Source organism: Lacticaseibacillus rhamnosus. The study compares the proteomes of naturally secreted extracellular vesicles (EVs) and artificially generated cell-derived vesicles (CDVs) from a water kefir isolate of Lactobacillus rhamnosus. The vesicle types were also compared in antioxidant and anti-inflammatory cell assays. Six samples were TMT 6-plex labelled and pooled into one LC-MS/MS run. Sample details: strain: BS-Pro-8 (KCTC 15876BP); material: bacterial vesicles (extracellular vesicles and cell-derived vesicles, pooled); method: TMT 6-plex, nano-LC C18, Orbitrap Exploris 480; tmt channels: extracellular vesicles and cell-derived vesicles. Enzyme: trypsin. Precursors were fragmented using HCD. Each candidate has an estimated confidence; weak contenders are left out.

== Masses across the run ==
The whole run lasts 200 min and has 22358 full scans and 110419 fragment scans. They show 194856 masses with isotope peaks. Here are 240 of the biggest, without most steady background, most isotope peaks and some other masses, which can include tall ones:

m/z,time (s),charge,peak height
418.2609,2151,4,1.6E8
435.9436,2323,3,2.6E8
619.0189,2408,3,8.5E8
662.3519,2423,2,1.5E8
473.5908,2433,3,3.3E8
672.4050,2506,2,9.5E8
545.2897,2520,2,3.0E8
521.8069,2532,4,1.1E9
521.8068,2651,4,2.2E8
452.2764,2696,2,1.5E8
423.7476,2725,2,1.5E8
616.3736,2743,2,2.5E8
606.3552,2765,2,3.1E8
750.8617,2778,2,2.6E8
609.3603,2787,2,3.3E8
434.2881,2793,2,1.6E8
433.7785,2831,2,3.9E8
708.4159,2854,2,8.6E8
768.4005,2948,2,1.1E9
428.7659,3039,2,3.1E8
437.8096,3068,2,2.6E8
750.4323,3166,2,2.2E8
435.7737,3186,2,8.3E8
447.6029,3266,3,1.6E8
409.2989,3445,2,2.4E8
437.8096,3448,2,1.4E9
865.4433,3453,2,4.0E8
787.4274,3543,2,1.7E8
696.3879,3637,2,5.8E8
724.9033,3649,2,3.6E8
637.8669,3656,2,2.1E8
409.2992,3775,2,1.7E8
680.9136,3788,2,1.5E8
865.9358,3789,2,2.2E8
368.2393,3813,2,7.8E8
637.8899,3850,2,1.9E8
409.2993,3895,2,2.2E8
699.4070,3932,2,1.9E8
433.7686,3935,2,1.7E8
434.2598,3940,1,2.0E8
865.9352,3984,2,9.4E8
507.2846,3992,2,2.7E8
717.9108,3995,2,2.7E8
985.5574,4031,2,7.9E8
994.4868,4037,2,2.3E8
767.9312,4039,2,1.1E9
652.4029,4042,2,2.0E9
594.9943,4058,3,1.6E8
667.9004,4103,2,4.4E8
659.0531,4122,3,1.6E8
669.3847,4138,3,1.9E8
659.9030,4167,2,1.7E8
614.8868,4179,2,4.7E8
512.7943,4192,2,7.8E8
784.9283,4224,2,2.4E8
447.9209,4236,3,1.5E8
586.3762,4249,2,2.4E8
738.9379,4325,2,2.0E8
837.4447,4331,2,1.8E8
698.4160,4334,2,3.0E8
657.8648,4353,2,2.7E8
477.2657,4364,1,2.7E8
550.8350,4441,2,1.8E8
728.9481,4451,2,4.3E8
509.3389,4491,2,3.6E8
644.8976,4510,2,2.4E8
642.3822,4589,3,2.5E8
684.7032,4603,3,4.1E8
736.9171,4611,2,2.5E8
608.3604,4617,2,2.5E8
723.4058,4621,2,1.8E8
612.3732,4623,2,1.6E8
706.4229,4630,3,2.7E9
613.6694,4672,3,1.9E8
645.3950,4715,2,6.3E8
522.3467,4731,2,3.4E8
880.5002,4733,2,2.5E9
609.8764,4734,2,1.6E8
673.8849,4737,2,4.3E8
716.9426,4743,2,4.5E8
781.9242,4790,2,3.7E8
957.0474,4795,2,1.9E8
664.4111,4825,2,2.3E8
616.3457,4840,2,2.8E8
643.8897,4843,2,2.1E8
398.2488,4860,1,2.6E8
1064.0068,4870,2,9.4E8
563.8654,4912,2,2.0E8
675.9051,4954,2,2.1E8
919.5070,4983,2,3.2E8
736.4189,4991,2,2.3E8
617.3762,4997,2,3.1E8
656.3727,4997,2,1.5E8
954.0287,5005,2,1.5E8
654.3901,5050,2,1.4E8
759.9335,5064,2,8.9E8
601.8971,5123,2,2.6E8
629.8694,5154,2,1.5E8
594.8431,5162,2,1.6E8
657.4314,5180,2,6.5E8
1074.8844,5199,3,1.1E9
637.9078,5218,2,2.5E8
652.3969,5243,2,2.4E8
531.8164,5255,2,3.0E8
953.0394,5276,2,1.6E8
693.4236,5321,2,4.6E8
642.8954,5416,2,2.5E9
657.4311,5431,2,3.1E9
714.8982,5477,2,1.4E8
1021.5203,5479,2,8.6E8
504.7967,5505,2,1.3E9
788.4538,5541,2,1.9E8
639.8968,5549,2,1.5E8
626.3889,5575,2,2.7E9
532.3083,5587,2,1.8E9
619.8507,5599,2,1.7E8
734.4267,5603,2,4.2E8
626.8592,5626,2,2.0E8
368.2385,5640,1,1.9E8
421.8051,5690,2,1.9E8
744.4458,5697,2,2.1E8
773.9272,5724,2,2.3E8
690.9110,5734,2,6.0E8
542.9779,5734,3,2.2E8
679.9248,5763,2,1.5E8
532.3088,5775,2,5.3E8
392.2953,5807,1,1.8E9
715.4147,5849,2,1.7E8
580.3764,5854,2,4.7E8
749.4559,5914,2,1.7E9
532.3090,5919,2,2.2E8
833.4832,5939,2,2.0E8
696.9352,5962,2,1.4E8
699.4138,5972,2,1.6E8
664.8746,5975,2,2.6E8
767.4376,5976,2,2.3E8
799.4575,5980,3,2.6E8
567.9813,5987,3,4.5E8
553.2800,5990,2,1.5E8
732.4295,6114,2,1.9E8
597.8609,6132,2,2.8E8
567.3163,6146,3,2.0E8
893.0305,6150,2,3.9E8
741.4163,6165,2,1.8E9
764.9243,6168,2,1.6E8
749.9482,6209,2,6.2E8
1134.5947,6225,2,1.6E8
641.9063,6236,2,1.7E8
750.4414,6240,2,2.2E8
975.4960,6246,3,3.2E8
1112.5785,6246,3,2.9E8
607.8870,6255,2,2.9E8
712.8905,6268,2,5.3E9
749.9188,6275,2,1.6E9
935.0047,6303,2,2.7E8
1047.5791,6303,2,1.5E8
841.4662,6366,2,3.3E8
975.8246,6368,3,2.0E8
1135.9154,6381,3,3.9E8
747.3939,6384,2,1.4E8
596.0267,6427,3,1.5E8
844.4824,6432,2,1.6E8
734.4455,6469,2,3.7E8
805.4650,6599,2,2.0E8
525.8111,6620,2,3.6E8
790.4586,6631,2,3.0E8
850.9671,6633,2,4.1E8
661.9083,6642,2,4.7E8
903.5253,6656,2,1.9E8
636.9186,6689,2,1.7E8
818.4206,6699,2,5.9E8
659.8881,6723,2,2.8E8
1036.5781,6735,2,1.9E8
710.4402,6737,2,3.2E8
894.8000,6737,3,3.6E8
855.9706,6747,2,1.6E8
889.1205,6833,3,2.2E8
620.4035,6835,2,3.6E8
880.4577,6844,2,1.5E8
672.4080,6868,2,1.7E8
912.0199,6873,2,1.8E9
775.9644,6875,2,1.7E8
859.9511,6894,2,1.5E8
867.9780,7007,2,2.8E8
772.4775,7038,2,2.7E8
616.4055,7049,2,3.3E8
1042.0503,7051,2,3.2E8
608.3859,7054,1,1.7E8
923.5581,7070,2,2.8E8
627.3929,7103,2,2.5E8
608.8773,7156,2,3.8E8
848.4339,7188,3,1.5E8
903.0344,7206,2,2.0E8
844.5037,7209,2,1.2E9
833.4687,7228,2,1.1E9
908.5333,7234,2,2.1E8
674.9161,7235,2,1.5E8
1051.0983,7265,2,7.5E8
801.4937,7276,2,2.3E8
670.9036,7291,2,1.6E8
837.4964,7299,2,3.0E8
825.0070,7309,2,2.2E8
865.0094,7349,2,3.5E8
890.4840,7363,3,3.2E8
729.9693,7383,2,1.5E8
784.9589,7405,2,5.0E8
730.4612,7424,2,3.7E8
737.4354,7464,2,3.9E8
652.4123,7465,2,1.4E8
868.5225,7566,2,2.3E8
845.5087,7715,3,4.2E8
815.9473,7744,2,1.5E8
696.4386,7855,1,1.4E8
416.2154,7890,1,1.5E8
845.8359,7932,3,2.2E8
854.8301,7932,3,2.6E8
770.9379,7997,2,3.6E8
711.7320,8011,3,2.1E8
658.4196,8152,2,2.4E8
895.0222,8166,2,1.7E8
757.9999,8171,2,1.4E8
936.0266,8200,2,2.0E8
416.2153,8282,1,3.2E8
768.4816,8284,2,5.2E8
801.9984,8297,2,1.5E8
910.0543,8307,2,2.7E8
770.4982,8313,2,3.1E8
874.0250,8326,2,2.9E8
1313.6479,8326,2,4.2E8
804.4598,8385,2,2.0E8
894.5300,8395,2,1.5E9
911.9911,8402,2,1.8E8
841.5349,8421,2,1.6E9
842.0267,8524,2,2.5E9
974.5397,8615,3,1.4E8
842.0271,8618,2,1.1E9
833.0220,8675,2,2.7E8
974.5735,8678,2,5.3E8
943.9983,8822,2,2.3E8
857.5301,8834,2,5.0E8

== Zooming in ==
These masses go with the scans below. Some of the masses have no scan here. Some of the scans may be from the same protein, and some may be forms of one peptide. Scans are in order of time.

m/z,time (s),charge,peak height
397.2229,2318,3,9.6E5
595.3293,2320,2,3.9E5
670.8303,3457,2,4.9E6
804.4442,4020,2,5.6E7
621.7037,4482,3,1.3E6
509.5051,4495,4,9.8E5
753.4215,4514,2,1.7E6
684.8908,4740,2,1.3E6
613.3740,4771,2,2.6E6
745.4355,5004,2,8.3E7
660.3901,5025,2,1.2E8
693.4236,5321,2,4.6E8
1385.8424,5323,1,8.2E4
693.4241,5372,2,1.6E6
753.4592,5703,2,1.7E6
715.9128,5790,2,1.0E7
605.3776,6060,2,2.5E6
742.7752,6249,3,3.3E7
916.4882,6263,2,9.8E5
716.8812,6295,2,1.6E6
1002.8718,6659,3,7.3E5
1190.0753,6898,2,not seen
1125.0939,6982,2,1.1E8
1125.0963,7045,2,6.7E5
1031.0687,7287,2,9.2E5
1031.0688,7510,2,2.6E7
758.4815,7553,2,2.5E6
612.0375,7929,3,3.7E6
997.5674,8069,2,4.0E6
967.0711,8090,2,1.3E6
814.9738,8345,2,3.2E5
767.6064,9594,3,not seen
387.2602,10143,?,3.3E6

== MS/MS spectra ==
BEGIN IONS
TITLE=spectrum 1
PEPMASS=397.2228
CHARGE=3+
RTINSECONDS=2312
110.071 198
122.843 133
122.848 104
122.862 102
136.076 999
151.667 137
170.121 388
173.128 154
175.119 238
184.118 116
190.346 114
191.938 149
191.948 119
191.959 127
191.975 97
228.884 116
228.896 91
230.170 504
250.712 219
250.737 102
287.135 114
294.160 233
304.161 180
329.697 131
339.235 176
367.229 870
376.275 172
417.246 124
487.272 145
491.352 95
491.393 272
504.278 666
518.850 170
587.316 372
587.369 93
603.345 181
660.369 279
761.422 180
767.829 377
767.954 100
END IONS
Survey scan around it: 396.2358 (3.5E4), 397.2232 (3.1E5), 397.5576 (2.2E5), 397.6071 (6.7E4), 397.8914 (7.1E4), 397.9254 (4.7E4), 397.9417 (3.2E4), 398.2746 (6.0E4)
Annotation:
- immonium H, 110.071
- immonium Y, 136.076
- y(1), 175.119
- b(1)^2+, 184.118
- intact tag, 230.170
- y(2)-NH3, 287.135
- b(3)^2+, 294.160
- y(2), 304.161
- a(1), 339.235
- b(1), 367.229
- y(3), 417.246
- y(4), 504.278
- b(3), 587.316
- y(5), 603.345
- y(6), 660.369
Assignment: (tmt)-HYGVSIER
Confidence: 0.99
Source protein: Aldo/keto reductase (E6L36_02850, A0A508Z4J3)

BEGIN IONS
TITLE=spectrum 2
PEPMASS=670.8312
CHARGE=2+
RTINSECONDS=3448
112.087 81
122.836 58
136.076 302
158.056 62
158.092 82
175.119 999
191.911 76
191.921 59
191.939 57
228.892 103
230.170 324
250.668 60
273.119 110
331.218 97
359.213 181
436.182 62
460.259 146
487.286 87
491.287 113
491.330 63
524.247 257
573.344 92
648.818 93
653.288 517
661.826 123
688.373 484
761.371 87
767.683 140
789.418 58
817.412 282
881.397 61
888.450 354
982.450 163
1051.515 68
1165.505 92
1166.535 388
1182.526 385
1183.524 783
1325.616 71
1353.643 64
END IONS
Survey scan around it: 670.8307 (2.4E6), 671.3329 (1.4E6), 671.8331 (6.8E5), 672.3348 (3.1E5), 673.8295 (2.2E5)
Annotation:
- immonium R-NH3, 112.087
- immonium Y, 136.076
- y(1)-NH3, 158.092
- y(1), 175.119
- intact tag, 230.170
- y(2)-NH3, 273.119
- a(1), 331.218
- b(1), 359.213
- y(3)-NH3, 436.182
- b(2), 460.259
- y(4), 524.247
- b(3), 573.344
- y(5), 653.288
- precursor-H2O^2+, 661.826
- b(4), 688.373
- a(5), 789.418
- b(5), 817.412
- y(7), 881.397
- b(6), 888.450
- y(8), 982.450
- b(7), 1051.515
- b(8), 1166.535
Assignment: (tmt)-ETLDEAYDR
Confidence: 0.99
Source protein: Aldo/keto reductase (E6L36_02850, A0A508Z4J3)

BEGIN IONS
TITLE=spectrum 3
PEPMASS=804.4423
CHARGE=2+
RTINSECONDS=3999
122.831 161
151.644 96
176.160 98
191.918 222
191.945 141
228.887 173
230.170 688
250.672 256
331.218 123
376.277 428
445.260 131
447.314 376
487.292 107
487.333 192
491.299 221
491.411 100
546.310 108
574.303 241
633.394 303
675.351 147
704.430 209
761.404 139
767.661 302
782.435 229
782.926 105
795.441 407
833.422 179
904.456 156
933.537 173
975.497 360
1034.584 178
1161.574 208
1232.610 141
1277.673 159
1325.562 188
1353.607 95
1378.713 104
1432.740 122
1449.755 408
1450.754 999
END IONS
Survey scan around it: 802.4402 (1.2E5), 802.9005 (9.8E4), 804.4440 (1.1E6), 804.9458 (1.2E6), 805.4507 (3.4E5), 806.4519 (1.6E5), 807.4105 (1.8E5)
Annotation:
- intact tag, 230.170
- b(1), 331.218
- y(1), 376.277
- b(2), 445.260
- y(2), 447.314
- a(3), 546.310
- b(3), 574.303
- y(3), 633.394
- b(4), 675.351
- y(4), 704.430
- precursor-H2O^2+, 795.441
- b(6), 833.422
- b(7), 904.456
- y(7), 933.537
- b(8), 975.497
- y(8), 1034.584
- b(9), 1161.574
- b(10), 1232.610
- y(10), 1277.673
Assignment: (tmt)-TNETGTAAWAK(tmt)
Confidence: 0.99
Source protein: Tagatose 1,6-diphosphate aldolase (lacD, A0A0E3CNA6)

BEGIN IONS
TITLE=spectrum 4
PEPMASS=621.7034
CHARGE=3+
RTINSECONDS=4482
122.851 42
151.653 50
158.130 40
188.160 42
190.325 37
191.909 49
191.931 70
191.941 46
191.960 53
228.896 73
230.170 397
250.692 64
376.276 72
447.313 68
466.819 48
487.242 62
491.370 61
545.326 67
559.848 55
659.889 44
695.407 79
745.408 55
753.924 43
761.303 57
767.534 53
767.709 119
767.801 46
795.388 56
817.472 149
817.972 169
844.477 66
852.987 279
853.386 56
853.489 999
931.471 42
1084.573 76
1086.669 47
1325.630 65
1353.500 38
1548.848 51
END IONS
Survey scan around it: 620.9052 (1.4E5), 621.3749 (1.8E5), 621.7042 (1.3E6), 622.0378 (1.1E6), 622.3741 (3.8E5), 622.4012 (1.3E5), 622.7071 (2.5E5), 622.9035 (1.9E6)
Annotation:
- intact tag, 230.170
- y(1), 376.276
- y(5)^2+, 466.819
- b(3), 545.326
- y(7)^2+, 559.848
- y(9)^2+, 659.889
- y(10)^2+, 695.407
- b(5), 745.408
- b(7), 931.471
Assignment: (tmt)-PFAAEGEAAGK(tmt)K(tmt)
Confidence: 0.75
Source protein: Tagatose 1,6-diphosphate aldolase (lacD, A0A0E3CNA6), if the peptide is right

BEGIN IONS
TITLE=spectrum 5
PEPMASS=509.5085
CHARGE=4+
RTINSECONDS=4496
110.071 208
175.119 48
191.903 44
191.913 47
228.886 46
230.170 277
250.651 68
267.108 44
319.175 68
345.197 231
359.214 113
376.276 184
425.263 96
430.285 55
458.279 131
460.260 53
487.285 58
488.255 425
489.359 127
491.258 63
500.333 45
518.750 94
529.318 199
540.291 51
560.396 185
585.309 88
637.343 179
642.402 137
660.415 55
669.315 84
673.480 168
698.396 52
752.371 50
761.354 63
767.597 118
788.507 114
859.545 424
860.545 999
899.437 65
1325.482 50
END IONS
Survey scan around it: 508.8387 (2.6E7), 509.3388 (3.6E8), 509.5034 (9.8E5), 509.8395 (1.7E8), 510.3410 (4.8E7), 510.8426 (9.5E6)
Annotation:
- immonium H, 110.071
- y(1), 175.119
- intact tag, 230.170
- y(5)^2+, 319.175
- b(1), 359.214
- y(3), 425.263
- a(2), 460.260
- b(2), 488.255
- y(8)^2+, 518.750
- y(4), 540.291
- b(3), 585.309
- y(5), 637.343
- y(11)^2+, 669.315
- b(4), 698.396
- y(6), 752.371
- y(7), 899.437
Assignment: (tmt)-EEPLTAEHFDPDHIR
Confidence: 0.99
Source protein: Aldo/keto reductase (E6L36_02850, A0A508Z4J3)

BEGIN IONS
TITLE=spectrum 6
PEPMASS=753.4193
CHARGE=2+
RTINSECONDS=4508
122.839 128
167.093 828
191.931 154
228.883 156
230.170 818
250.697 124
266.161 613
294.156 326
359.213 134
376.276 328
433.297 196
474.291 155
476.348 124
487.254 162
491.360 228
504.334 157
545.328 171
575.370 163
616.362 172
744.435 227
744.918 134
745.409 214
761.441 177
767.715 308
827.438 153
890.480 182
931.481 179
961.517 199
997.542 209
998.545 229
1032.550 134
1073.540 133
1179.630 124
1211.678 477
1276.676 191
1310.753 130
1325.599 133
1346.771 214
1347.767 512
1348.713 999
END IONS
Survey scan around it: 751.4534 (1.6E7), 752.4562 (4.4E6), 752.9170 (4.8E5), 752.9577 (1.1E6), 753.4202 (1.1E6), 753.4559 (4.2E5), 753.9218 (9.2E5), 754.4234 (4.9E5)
Annotation:
- intact tag, 230.170
- y(1), 376.276
- y(2), 433.297
- b(2), 474.291
- y(3), 504.334
- b(3), 545.328
- y(4), 575.370
- b(4), 616.362
- b(5), 745.409
- y(6), 761.441
- y(7), 890.480
- b(7), 931.481
- y(8), 961.517
- y(9), 1032.550
- b(9), 1073.540
- y(10), 1179.630
Assignment: (tmt)-PFAAEGEAAGK(tmt)
Confidence: 0.99
Source protein: Tagatose 1,6-diphosphate aldolase (lacD, A0A0E3CNA6)

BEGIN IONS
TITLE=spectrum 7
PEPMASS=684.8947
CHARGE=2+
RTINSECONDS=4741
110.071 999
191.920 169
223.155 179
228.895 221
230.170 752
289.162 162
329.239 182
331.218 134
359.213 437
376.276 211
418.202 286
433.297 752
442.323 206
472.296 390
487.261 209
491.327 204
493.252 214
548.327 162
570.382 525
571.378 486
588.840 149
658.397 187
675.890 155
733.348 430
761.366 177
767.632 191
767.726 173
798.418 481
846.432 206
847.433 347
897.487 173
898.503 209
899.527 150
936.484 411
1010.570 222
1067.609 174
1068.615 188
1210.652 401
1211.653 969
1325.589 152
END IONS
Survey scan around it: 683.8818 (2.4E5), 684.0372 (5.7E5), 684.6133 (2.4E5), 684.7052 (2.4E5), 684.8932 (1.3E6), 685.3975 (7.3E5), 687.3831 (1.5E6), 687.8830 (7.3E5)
Annotation:
- intact tag, 230.170
- a(1), 331.218
- b(1), 359.213
- y(1), 376.276
- y(2), 433.297
- b(2), 472.296
- y(3), 548.327
- b(4), 658.397
- precursor-H2O^2+, 675.890
- y(5), 798.418
- y(6), 897.487
- b(6), 936.484
- y(7), 1010.570
Assignment: (tmt)-ELVSYDGK(tmt)
Confidence: 0.99
Source protein: Tagatose 1,6-diphosphate aldolase (lacD, A0A0E3CNA6)

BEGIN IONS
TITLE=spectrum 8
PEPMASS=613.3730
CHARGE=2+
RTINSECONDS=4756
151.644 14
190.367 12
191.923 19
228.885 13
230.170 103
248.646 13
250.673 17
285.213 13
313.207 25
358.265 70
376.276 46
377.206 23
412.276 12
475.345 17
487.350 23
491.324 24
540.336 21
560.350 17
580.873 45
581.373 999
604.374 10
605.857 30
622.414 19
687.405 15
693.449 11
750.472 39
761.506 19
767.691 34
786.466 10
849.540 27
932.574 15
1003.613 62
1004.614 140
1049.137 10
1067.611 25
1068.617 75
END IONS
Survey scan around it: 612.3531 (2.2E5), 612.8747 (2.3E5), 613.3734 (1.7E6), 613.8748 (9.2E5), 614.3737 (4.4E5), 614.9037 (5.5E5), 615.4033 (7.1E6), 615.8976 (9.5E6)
Annotation:
- intact tag, 230.170
- y(1)-H2O, 358.265
- y(1), 376.276
- b(1), 377.206
- b(2)-CH4SO, 412.276
- y(2), 475.345
- b(4)-CH4SO, 540.336
- precursor-CH4SO^2+, 581.373
- precursor-H2O^2+, 604.374
- y(3), 622.414
- b(5)-CH4SO, 687.405
- y(4), 693.449
- y(5), 750.472
- b(6)-CH4SO, 786.466
- y(6), 849.540
Assignment: (tmt)-M(ox)VGAFVK(tmt)
Confidence: 0.90
Source protein: Aldo/keto reductase (E6L36_02850, A0A508Z4J3)

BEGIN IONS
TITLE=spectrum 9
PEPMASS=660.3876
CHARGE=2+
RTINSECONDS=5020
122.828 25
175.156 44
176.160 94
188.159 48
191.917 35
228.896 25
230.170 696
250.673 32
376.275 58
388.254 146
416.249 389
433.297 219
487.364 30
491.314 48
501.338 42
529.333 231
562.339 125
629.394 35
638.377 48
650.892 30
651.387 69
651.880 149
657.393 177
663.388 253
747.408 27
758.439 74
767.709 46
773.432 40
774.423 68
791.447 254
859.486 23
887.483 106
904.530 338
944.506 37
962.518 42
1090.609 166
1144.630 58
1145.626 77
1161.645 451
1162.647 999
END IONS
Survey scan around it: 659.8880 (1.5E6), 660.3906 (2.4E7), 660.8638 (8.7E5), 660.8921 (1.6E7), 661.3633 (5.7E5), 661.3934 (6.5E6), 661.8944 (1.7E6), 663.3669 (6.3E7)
Annotation:
- intact tag, 230.170
- y(1), 376.275
- a(1), 388.254
- b(1), 416.249
- y(2), 433.297
- a(2), 501.338
- b(2), 529.333
- y(3), 562.339
- a(3), 629.394
- precursor-H2O^2+, 651.387
- precursor-NH3^2+, 651.880
- b(3), 657.393
- y(4), 663.388
- b(4), 758.439
- y(5)-H2O, 773.432
- y(5)-NH3, 774.423
- y(5), 791.447
- a(5), 859.486
- b(5), 887.483
- y(6), 904.530
- b(6), 944.506
Assignment: (tmt)-WLQTEGK(tmt)
Confidence: 0.99
Source protein: Tagatose 1,6-diphosphate aldolase (lacD, A0A0E3CNA6)

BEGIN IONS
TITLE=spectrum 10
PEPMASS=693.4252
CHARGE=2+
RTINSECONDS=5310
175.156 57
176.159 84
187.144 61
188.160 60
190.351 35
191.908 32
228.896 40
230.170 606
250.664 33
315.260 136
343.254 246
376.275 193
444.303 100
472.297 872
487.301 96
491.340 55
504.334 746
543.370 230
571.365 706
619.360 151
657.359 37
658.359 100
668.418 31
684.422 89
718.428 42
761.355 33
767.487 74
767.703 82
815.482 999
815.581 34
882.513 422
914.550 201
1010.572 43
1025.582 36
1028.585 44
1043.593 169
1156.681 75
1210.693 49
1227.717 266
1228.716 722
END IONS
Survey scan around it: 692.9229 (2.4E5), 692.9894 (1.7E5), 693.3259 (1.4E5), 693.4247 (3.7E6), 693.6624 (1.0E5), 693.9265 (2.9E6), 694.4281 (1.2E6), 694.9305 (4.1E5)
Annotation:
- intact tag, 230.170
- a(1), 315.260
- b(1), 343.254
- y(1), 376.275
- a(2), 444.303
- b(2), 472.297
- y(2), 504.334
- a(3), 543.370
- b(3), 571.365
- y(3), 619.360
- b(4), 668.418
- precursor-H2O^2+, 684.422
- y(4), 718.428
- b(5), 767.487
- y(5), 815.482
- b(6), 882.513
- y(6), 914.550
- b(7), 1010.572
- y(7)-H2O, 1025.582
- y(7), 1043.593
Assignment: (tmt)-LEVPVDQK(tmt)
Confidence: 0.99
Source protein: Tagatose 1,6-diphosphate aldolase (lacD, A0A0E3CNA6)

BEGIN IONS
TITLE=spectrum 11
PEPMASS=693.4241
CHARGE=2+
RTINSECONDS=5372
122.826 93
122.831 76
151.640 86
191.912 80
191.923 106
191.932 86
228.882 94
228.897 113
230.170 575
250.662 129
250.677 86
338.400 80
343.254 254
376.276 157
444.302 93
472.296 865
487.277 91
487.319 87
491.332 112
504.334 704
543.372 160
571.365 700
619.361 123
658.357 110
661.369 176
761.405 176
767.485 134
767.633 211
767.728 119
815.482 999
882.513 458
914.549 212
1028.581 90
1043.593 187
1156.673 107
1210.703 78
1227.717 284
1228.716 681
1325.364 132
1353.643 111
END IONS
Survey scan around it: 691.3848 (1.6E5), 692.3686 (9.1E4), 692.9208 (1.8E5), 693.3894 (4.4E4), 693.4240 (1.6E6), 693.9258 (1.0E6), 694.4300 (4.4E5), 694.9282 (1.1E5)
Same precursor as scan 10. Recurring here: that scan's b(5), b(6), y(1), y(2), y(3), y(5), y(6) and y(7).
Annotation:
- intact tag, 230.170
- b(1), 343.254
- y(1), 376.276
- a(2), 444.302
- b(2), 472.296
- y(2), 504.334
- a(3), 543.372
- b(3), 571.365
- y(3), 619.361
- b(5), 767.485
- y(5), 815.482
- b(6), 882.513
- y(6), 914.549
- y(7), 1043.593
Assignment: (tmt)-LEVPVDQK(tmt)
Confidence: 0.99
Source protein: Tagatose 1,6-diphosphate aldolase (lacD, A0A0E3CNA6)

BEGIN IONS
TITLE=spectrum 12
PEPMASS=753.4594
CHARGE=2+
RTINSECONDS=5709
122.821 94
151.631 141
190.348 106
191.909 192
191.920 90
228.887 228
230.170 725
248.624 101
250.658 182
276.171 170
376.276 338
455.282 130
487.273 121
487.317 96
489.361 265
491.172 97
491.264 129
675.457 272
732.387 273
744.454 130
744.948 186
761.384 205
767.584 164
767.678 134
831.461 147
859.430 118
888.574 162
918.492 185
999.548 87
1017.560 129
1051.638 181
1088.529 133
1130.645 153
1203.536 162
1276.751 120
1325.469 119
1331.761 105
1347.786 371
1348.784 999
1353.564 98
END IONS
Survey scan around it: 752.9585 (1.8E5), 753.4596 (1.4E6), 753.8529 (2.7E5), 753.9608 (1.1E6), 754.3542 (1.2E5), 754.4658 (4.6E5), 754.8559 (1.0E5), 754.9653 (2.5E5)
Annotation:
- intact tag, 230.170
- y(1), 376.276
- b(2), 455.282
- y(2), 489.361
- y(4), 675.457
- b(4), 732.387
- precursor-H2O^2+, 744.454
- precursor-NH3^2+, 744.948
- b(5), 831.461
- y(6), 888.574
- b(6), 918.492
- b(7)-H2O, 999.548
- b(7), 1017.560
- y(7), 1051.638
- b(8), 1130.645
Assignment: (tmt)-PQYNVSVLK(tmt)
Confidence: 0.99
Source protein: Tagatose 1,6-diphosphate aldolase (lacD, A0A0E3CNA6)

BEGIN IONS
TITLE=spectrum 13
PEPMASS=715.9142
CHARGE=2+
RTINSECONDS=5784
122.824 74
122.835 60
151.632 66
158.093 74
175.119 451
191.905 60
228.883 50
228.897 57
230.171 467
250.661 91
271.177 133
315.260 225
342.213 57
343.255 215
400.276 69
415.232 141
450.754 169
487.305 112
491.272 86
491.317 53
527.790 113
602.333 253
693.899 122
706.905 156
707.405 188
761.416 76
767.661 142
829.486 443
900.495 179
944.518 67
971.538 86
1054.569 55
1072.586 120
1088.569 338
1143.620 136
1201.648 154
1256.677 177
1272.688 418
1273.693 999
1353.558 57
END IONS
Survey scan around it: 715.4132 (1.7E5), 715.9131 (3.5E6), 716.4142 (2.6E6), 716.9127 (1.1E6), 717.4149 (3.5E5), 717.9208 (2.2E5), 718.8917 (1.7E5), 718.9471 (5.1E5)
Annotation:
- y(1)-NH3, 158.093
- y(1), 175.119
- intact tag, 230.171
- y(2)-NH3, 271.177
- a(1), 315.260
- y(3)-NH3, 342.213
- b(1), 343.255
- b(2), 400.276
- b(3), 487.305
- b(4), 602.333
- precursor-H2O^2+, 706.905
- precursor-NH3^2+, 707.405
- y(8), 829.486
- b(7), 900.495
- y(9), 944.518
- b(8), 971.538
- b(9)-H2O, 1054.569
- b(9), 1072.586
- y(11), 1088.569
- b(10), 1143.620
Assignment: (tmt)-LGSDNLAATALR
Confidence: 0.99
Source protein: Aldo/keto reductase (E6L36_02850, A0A508Z4J3)

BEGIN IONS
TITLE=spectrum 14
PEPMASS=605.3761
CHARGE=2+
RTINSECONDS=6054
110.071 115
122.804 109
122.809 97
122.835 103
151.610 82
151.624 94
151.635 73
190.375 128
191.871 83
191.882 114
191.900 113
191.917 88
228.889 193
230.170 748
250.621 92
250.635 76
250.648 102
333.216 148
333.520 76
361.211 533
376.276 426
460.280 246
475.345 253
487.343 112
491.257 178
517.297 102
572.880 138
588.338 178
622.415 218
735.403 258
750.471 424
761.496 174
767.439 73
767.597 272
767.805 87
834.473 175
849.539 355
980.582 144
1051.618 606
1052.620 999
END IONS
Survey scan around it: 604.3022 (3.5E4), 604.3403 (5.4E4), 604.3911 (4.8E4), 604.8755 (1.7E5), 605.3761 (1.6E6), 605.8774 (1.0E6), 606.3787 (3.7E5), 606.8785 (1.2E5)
Compared with scan 8, this peptide measures about 15.99 Da lighter. Shared peaks include that scan's y(1), y(2), y(3), y(5) and y(6). Moved by the same mass: scan 8's b(1) to 361.211.
Annotation:
- intact tag, 230.170
- a(1), 333.216
- b(1), 361.211
- y(1), 376.276
- b(2), 460.280
- y(2), 475.345
- b(3), 517.297
- b(4), 588.338
- y(3), 622.415
- b(5), 735.403
- y(5), 750.471
- b(6), 834.473
- y(6), 849.539
Assignment: (tmt)-MVGAFVK(tmt)
Confidence: 0.99
Source protein: Aldo/keto reductase (E6L36_02850, A0A508Z4J3)

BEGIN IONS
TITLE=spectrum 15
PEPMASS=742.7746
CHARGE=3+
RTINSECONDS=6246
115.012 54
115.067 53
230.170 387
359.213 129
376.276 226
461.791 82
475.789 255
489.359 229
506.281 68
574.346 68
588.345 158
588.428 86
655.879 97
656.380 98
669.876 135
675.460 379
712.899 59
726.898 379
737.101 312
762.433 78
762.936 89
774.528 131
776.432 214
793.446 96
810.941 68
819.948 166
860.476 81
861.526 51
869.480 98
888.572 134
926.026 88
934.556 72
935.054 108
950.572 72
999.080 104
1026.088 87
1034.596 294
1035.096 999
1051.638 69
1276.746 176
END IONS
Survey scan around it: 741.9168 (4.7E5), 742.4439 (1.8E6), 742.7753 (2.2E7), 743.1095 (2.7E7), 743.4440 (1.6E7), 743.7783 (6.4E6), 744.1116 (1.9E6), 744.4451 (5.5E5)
Relative to scan 12, this peptide measures about 720.40 Da heavier. Recurring here: scan 12's y(1), y(2), y(4), y(6) and y(7).
Annotation:
- intact tag, 230.170
- b(1), 359.213
- y(1), 376.276
- b(4)^2+, 475.789
- y(2), 489.359
- b(2), 506.281
- y(11)^3+, 574.346
- b(6)^2+, 588.345
- y(3), 588.428
- b(7)^2+, 669.876
- y(4), 675.460
- b(8)^2+, 726.898
- precursor-NH3^3+, 737.101
- y(5), 774.528
- b(9)^2+, 776.432
- b(10)-H2O^2+, 810.941
- b(10)^2+, 819.948
- b(11)-H2O^2+, 860.476
- b(11)^2+, 869.480
- y(6), 888.572
- b(12)^2+, 926.026
- y(12)^2+, 934.556
- y(12)^2+ M+1, 935.054
- b(4), 950.572
- y(7), 1051.638
- y(9), 1276.746
Assignment: (tmt)-EFSK(tmt)PQYNVSVLK(tmt)
Confidence: 0.99
Source protein: Tagatose 1,6-diphosphate aldolase (lacD, A0A0E3CNA6)

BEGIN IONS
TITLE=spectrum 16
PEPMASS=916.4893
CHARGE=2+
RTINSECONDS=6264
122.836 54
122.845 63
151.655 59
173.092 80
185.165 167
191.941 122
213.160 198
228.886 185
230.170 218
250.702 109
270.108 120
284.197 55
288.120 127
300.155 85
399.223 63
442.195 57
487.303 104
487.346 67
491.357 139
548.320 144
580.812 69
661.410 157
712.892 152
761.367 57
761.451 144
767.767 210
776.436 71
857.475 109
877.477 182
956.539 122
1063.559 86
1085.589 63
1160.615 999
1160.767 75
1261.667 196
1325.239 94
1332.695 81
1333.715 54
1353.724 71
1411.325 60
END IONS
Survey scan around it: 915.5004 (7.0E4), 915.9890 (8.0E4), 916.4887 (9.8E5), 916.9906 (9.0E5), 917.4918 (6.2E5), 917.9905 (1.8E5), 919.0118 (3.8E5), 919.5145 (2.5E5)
Annotation:
- internal-TA, 173.092
- a(2), 185.165
- b(2), 213.160
- intact tag, 230.170
- internal-ADT-H2O, 270.108
- b(3), 284.197
- internal-ADT, 288.120
- internal-LAD, 300.155
- b(4), 399.223
- y(8)^2+, 580.812
- y(4), 661.410
- y(5), 776.436
- internal-PWTDK(tmt), 857.475
- y(6), 877.477
- internal-PWTDK(tmt)V, 956.539
- y(7), 1063.559
- y(8), 1160.615
- y(9), 1261.667
- y(10), 1332.695
Assignment: VLADTATPWTDK(tmt)VEG
Confidence: 0.99
Source protein: Tagatose 1,6-diphosphate aldolase (lacD, A0A0E3CNA6)

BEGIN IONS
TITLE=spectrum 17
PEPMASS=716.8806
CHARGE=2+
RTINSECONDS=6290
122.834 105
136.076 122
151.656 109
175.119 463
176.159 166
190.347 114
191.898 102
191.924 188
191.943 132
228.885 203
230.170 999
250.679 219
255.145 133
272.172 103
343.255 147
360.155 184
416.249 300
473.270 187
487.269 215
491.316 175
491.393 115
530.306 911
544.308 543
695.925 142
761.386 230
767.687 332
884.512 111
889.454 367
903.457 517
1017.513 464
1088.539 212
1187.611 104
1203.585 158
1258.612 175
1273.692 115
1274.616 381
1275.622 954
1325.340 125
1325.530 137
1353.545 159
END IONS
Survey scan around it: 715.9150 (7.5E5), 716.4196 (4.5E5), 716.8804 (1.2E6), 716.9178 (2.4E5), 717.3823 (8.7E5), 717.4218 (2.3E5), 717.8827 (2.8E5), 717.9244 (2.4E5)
Annotation:
- y(1), 175.119
- intact tag, 230.170
- internal-PFD, 360.155
- b(1), 416.249
- b(2), 473.270
- y(5), 530.306
- b(3), 544.308
- y(8), 889.454
- b(6), 903.457
- y(10), 1017.513
- b(8), 1088.539
- b(9), 1187.611
Assignment: (tmt)-WGAPFDANVAR
Confidence: 0.99
Source protein: Aldo/keto reductase (E6L36_02850, A0A508Z4J3)

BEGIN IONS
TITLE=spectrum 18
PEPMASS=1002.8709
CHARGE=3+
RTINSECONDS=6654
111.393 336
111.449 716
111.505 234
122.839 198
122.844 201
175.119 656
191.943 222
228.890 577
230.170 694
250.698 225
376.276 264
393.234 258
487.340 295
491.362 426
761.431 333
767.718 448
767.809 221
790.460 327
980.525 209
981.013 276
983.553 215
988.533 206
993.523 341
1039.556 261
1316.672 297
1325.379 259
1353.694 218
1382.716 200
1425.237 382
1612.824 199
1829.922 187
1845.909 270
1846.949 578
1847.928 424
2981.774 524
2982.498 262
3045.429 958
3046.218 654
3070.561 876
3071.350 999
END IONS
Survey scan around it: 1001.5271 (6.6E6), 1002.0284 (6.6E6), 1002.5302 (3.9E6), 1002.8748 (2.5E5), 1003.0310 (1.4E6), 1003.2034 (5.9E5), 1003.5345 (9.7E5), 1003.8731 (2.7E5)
Annotation:
- intact tag, 230.170
- y(1), 376.276
- y(10)^2+, 790.460
- y(14)^2+, 983.553
Assignment: (tmt)-FVEGYTDEGVTPVYSK(tmt)EEAAK(tmt)
Confidence: 0.60
Source protein: Tagatose 1,6-diphosphate aldolase (lacD, A0A0E3CNA6), if the peptide is right

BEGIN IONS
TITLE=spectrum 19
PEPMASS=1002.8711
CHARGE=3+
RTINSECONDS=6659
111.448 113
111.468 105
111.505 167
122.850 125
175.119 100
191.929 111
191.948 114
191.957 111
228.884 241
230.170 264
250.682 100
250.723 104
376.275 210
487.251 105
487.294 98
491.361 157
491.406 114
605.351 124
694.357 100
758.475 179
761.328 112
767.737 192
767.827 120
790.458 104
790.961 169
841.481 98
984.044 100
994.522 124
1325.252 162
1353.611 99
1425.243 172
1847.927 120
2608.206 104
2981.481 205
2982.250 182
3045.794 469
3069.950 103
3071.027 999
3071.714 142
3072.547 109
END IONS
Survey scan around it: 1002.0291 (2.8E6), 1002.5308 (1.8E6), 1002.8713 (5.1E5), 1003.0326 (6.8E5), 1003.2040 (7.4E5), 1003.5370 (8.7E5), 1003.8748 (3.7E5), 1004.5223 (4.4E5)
Annotation:
- intact tag, 230.170
- y(1), 376.275
- b(3), 605.351
- y(10)^2+, 790.458
- y(10)^2+ M+1, 790.961
Assignment: (tmt)-FVEGYTDEGVTPVYSK(tmt)EEAAK(tmt)
Confidence: 0.60
Source protein: Tagatose 1,6-diphosphate aldolase (lacD, A0A0E3CNA6), if the peptide is right

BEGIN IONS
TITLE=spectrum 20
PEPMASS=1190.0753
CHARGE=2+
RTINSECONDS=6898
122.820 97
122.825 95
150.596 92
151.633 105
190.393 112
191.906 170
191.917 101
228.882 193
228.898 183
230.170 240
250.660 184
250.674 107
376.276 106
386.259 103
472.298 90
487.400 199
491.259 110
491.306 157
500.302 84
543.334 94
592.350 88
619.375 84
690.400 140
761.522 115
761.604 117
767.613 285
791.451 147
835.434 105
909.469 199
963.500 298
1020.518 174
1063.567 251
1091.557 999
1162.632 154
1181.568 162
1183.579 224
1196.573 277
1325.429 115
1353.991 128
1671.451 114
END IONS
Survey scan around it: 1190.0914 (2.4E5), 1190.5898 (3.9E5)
Annotation:
- intact tag, 230.170
- y(1), 376.276
- b(2), 386.259
- b(3), 500.302
- y(3), 592.350
- y(6), 835.434
- b(6), 909.469
- y(7), 963.500
- precursor-NH3^2+, 1181.568
- y(9), 1183.579
- b(9), 1196.573
Assignment: (tmt)-GVNFFDTADGYQGGESEK(tmt)
Confidence: 0.90
Source protein: Aldo/keto reductase (E6L36_02850, A0A508Z4J3)

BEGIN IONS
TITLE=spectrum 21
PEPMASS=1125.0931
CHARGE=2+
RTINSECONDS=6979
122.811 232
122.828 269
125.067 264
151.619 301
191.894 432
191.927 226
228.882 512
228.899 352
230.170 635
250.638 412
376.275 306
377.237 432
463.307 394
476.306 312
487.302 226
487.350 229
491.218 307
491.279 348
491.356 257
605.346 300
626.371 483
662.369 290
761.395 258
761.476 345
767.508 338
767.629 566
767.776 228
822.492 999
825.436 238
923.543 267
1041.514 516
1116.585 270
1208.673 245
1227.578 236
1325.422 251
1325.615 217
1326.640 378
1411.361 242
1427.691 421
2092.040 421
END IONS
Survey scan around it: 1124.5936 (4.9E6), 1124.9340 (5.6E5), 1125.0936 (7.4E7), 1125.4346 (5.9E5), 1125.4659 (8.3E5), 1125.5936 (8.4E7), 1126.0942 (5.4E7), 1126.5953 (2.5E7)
Annotation:
- intact tag, 230.170
- y(1), 376.275
- b(1), 377.237
- y(2), 463.307
- b(2), 476.306
- b(3), 605.346
- y(3), 626.371
- b(4), 662.369
- y(5), 822.492
- b(5), 825.436
- y(6), 923.543
- b(7), 1041.514
- precursor-NH3^2+, 1116.585
- y(9), 1208.673
- b(9), 1227.578
- b(10), 1326.640
- b(11), 1427.691
Assignment: (tmt)-FVEGYTDEGVTPVYSK(tmt)
Confidence: 0.99
Source protein: Tagatose 1,6-diphosphate aldolase (lacD, A0A0E3CNA6)

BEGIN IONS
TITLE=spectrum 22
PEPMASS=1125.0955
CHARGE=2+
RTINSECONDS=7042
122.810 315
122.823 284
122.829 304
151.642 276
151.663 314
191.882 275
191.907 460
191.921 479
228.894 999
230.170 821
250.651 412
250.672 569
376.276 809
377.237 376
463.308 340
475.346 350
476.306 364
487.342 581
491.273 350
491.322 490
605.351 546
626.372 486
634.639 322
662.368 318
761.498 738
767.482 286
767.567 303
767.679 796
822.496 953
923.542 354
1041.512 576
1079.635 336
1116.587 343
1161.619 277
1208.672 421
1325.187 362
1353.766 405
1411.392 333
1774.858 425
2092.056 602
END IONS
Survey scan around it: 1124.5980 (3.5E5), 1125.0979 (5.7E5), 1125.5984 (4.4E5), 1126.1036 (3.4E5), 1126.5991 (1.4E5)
The same precursor as scan 21. Recurring here: scan 21's b(4), b(7), y(1), y(2), y(3), y(5), y(6) and y(9).
Annotation:
- intact tag, 230.170
- y(1), 376.276
- b(1), 377.237
- y(2), 463.308
- b(2), 476.306
- b(3), 605.351
- y(3), 626.372
- b(4), 662.368
- y(5), 822.496
- y(6), 923.542
- b(7), 1041.512
- y(8), 1079.635
- precursor-NH3^2+, 1116.587
- y(9), 1208.672
Assignment: (tmt)-FVEGYTDEGVTPVYSK(tmt)
Confidence: 0.99
Source protein: Tagatose 1,6-diphosphate aldolase (lacD, A0A0E3CNA6)

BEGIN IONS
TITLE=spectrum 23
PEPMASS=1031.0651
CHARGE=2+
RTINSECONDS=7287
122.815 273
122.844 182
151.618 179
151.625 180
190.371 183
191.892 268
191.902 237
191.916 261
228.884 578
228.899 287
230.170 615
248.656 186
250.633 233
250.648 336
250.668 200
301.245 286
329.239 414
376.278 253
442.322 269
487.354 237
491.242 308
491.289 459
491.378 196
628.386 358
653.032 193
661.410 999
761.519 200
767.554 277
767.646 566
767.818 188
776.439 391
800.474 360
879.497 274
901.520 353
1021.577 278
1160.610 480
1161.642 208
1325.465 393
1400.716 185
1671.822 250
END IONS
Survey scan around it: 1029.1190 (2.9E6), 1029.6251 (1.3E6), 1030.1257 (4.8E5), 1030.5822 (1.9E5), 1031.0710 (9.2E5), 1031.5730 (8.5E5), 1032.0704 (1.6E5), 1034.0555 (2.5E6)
Against scan 16, this peptide measures about 229.15 Da heavier. The peaks in common include scan 16's y(4), y(5) and y(8). Shifted by that mass: that scan's b(2) to 442.322, b(4) to 628.386.
Annotation:
- intact tag, 230.170
- a(1), 301.245
- b(1), 329.239
- b(2), 442.322
- b(4), 628.386
- y(4), 661.410
- y(5), 776.439
- b(6), 800.474
- b(12)^2+, 879.497
- b(7), 901.520
- y(8), 1160.610
- b(11), 1400.716
Assignment: (tmt)-VLADTATPWTDK(tmt)VEG
Confidence: 0.99
Source protein: Tagatose 1,6-diphosphate aldolase (lacD, A0A0E3CNA6)

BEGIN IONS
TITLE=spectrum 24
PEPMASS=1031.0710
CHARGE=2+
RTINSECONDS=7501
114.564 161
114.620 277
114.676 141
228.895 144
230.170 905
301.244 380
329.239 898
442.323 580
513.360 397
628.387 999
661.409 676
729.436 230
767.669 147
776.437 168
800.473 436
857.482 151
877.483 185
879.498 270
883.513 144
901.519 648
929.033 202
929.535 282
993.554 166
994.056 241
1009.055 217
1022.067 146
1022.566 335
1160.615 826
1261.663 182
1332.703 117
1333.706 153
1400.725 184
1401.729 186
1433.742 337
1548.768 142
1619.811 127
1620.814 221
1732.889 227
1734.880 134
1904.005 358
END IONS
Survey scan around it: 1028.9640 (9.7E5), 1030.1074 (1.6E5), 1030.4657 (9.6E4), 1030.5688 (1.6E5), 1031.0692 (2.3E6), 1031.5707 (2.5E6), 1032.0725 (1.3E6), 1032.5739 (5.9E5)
Same precursor as scan 23, but 4 min later. Recurring here: that scan's b(4), b(6), b(7), b(11), b(12)^2+, y(4), y(5) and y(8).
Annotation:
- intact tag, 230.170
- a(1), 301.244
- b(1), 329.239
- b(2), 442.323
- b(3), 513.360
- b(4), 628.387
- y(4), 661.409
- b(5), 729.436
- y(5), 776.437
- b(6), 800.473
- y(6), 877.483
- b(12)^2+, 879.498
- b(7)-H2O, 883.513
- b(7), 901.519
- b(13)^2+, 929.033
- b(13)^2+ M+1, 929.535
- b(14)^2+, 993.554
- b(14)^2+ M+1, 994.056
- precursor-H2O^2+, 1022.067
- precursor-H2O^2+ M+1, 1022.566
- y(8), 1160.615
- y(9), 1261.663
- y(10), 1332.703
- y(10) M+1, 1333.706
- b(11), 1400.725
- b(11) M+1, 1401.729
- y(11), 1433.742
- y(12), 1548.768
- y(13), 1619.811
- y(13) M+1, 1620.814
- y(14), 1732.889
Assignment: (tmt)-VLADTATPWTDK(tmt)VEG
Confidence: 0.99
Source protein: Tagatose 1,6-diphosphate aldolase (lacD, A0A0E3CNA6)

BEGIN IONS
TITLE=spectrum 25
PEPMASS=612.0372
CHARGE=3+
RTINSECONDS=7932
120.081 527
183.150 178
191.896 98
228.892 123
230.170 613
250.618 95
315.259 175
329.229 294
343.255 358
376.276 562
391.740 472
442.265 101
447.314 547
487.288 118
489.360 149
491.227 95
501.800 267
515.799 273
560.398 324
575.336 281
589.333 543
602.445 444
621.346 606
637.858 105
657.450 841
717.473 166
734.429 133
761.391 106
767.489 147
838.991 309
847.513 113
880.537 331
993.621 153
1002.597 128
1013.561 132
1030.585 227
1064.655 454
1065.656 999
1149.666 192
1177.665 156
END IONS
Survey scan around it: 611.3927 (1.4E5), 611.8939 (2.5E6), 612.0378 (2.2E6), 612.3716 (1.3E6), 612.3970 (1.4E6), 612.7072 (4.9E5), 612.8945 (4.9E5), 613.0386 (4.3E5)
Annotation:
- immonium F, 120.081
- intact tag, 230.170
- a(1), 315.259
- y(4)^2+, 329.229
- b(1), 343.255
- y(1), 376.276
- b(5)^2+, 391.740
- b(6)^2+, 442.265
- y(2), 447.314
- b(7)^2+, 515.799
- y(3), 560.398
- b(8)^2+, 589.333
- b(9)^2+, 637.858
- y(4), 657.450
- a(7), 1002.597
- b(7)-NH3, 1013.561
- b(7), 1030.585
- a(8), 1149.666
- b(8), 1177.665
Assignment: (tmt)-LRPADTFFPLAK(tmt)
Confidence: 0.99
Source protein: Aldo/keto reductase (E6L36_02850, A0A508Z4J3)

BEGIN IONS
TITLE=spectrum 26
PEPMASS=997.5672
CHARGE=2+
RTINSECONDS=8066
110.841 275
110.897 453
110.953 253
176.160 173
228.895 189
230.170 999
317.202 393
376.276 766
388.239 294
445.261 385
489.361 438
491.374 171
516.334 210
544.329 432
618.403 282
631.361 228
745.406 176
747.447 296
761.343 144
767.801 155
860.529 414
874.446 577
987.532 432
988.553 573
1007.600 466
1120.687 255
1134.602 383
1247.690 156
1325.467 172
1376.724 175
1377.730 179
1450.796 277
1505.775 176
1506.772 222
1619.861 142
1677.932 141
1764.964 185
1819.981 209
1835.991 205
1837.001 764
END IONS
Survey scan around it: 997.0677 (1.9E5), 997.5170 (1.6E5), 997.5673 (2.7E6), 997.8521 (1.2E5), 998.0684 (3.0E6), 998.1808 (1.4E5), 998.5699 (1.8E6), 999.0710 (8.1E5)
Annotation:
- intact tag, 230.170
- b(1), 317.202
- y(1), 376.276
- b(2), 388.239
- b(3), 445.261
- y(2), 489.361
- a(4), 516.334
- b(4), 544.329
- y(3), 618.403
- b(5), 631.361
- b(6), 745.406
- y(4), 747.447
- y(5), 860.529
- b(7), 874.446
- b(8), 987.532
- precursor-H2O^2+, 988.553
- y(6), 1007.600
- y(7), 1120.687
- b(9), 1134.602
- b(10), 1247.690
- b(11), 1376.724
- b(11) M+1, 1377.730
- y(10), 1450.796
- b(12), 1505.775
- b(12) M+1, 1506.772
- y(13), 1677.932
Assignment: (tmt)-SAGVSNELFLEELK(tmt)
Confidence: 0.99
Source protein: Tagatose 1,6-diphosphate aldolase (lacD, A0A0E3CNA6)

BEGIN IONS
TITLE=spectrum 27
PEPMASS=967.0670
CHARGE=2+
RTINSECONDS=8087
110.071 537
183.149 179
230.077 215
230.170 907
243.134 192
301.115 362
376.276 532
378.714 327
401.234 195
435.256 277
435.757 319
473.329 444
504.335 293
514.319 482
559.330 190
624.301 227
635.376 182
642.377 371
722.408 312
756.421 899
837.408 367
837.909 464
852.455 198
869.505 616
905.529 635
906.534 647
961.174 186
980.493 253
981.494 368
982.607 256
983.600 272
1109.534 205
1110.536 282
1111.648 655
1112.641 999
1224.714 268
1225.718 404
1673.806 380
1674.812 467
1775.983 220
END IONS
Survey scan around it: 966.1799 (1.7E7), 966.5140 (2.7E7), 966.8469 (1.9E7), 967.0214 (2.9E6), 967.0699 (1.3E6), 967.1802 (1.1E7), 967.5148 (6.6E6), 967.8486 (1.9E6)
Annotation:
- intact tag, 230.170
- y(1), 376.276
- b(3), 559.330
Assignment: (tmt)-ISEVSLGTWQLGGK(tmt)
Confidence: 0.60
Source protein: Aldo/keto reductase (E6L36_02850, A0A508Z4J3), if the peptide is right

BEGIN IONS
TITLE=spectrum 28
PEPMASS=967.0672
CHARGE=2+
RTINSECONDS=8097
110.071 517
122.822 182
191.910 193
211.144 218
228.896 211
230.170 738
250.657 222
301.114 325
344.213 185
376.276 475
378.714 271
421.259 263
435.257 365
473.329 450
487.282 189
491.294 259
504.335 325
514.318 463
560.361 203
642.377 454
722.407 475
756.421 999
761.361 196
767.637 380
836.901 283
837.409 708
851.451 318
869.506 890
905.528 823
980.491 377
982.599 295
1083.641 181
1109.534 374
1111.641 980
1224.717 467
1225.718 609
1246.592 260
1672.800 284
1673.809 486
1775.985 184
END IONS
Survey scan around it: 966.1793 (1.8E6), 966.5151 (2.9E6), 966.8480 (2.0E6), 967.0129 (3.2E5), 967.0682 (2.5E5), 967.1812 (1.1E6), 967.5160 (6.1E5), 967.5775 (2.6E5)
Annotation:
- intact tag, 230.170
- y(1), 376.276
Assignment: (tmt)-ISEVSLGTWQLGGK(tmt)
Confidence: 0.60
Source protein: Aldo/keto reductase (E6L36_02850, A0A508Z4J3), if the peptide is right

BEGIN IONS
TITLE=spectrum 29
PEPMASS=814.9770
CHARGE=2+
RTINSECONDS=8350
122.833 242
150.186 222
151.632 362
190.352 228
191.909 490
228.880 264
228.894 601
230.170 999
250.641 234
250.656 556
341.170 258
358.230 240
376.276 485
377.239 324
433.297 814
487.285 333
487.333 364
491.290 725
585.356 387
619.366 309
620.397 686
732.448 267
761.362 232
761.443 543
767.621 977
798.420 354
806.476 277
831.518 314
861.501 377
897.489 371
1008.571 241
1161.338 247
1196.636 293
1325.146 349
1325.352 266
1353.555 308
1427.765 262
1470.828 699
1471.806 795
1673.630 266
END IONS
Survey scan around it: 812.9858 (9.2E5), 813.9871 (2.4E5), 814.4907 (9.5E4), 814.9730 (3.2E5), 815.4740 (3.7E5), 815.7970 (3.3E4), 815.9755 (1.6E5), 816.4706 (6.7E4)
Compared with scan 7, this peptide measures about 260.16 Da heavier. Shared peaks include that scan's y(1), y(2), y(5) and y(6). Shifted by that mass: scan 7's b(1) to 619.366 (b(3) here), b(2) to 732.448 (b(4) here), b(6) to 1196.636 (b(8) here).
Annotation:
- intact tag, 230.170
- y(1), 376.276
- b(1), 377.239
- y(2), 433.297
- b(3), 619.366
- b(4), 732.448
- y(5), 798.420
- b(5), 831.518
- y(6), 897.489
- b(8), 1196.636
Assignment: (tmt)-FLELVSYDGK(tmt)
Confidence: 0.90
Source protein: Tagatose 1,6-diphosphate aldolase (lacD, A0A0E3CNA6)

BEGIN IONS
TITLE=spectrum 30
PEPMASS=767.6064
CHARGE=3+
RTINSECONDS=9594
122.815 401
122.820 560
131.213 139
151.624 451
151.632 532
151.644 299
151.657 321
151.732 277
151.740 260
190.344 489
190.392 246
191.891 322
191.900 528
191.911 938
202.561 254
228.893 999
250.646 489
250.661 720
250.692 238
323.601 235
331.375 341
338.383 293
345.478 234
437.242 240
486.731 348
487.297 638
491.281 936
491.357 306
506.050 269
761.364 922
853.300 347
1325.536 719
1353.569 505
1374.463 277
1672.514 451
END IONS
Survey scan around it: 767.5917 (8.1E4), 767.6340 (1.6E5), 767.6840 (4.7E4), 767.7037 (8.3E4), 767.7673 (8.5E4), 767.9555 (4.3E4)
Annotation: nothing assigned
Assignment: none found

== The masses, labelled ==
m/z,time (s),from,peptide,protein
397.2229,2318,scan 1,(tmt)-HYGVSIER,Aldo/keto reductase (A0A508Z4J3)
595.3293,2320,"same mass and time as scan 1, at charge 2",(tmt)-HYGVSIER,Aldo/keto reductase (A0A508Z4J3)
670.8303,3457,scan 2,(tmt)-ETLDEAYDR,Aldo/keto reductase (A0A508Z4J3)
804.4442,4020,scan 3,(tmt)-TNETGTAAWAK(tmt),lacD
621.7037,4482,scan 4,(tmt)-PFAAEGEAAGK(tmt)K(tmt) (uncertain),"lacD, if the peptide is right"
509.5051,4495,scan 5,(tmt)-EEPLTAEHFDPDHIR,Aldo/keto reductase (A0A508Z4J3)
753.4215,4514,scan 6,(tmt)-PFAAEGEAAGK(tmt),lacD
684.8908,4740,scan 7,(tmt)-ELVSYDGK(tmt),lacD
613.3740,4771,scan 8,(tmt)-M(ox)VGAFVK(tmt),Aldo/keto reductase (A0A508Z4J3)
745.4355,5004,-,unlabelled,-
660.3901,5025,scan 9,(tmt)-WLQTEGK(tmt),lacD
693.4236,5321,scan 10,(tmt)-LEVPVDQK(tmt),lacD
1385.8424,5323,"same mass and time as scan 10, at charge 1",(tmt)-LEVPVDQK(tmt),lacD
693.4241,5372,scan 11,(tmt)-LEVPVDQK(tmt),lacD
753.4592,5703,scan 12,(tmt)-PQYNVSVLK(tmt),lacD
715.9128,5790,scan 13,(tmt)-LGSDNLAATALR,Aldo/keto reductase (A0A508Z4J3)
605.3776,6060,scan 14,(tmt)-MVGAFVK(tmt),Aldo/keto reductase (A0A508Z4J3)
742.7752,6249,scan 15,(tmt)-EFSK(tmt)PQYNVSVLK(tmt),lacD
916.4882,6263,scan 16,VLADTATPWTDK(tmt)VEG,lacD
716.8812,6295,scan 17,(tmt)-WGAPFDANVAR,Aldo/keto reductase (A0A508Z4J3)
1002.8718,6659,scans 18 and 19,(tmt)-FVEGYTDEGVTPVYSK(tmt)EEAAK(tmt) (uncertain),"lacD, if the peptide is right"
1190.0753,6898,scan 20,(tmt)-GVNFFDTADGYQGGESEK(tmt),Aldo/keto reductase (A0A508Z4J3)
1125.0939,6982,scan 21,(tmt)-FVEGYTDEGVTPVYSK(tmt),lacD
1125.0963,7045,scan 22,(tmt)-FVEGYTDEGVTPVYSK(tmt),lacD
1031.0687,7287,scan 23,(tmt)-VLADTATPWTDK(tmt)VEG,lacD
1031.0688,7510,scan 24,(tmt)-VLADTATPWTDK(tmt)VEG,lacD
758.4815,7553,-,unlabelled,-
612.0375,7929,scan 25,(tmt)-LRPADTFFPLAK(tmt),Aldo/keto reductase (A0A508Z4J3)
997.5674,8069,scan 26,(tmt)-SAGVSNELFLEELK(tmt),lacD
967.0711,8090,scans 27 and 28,(tmt)-ISEVSLGTWQLGGK(tmt) (uncertain),"Aldo/keto reductase (A0A508Z4J3), if the peptide is right"
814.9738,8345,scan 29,(tmt)-FLELVSYDGK(tmt),lacD
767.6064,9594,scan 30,unlabelled,-
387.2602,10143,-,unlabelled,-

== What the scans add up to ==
- Scans 1, 2, 5, 8, 13, 14, 17, 20 and 25: 8 peptides of Aldo/keto reductase (E6L36_02850, A0A508Z4J3). These scans cover residues 62-106, 121-135, 183-190, 214-225 and 292-303 of its 360 residues. Scans 27 and 28 may belong here too.
- Scans 3, 6, 7, 9, 10, 11, 12, 15, 16, 21, 22, 23, 24, 26 and 29: 11 peptides of Tagatose 1,6-diphosphate aldolase (lacD, A0A0E3CNA6). These scans cover residues 163-183, 195-231, 253-266, 291-301, 303-309 and 318-332 of its 332 residues. Scans 4, 18 and 19 may belong here too.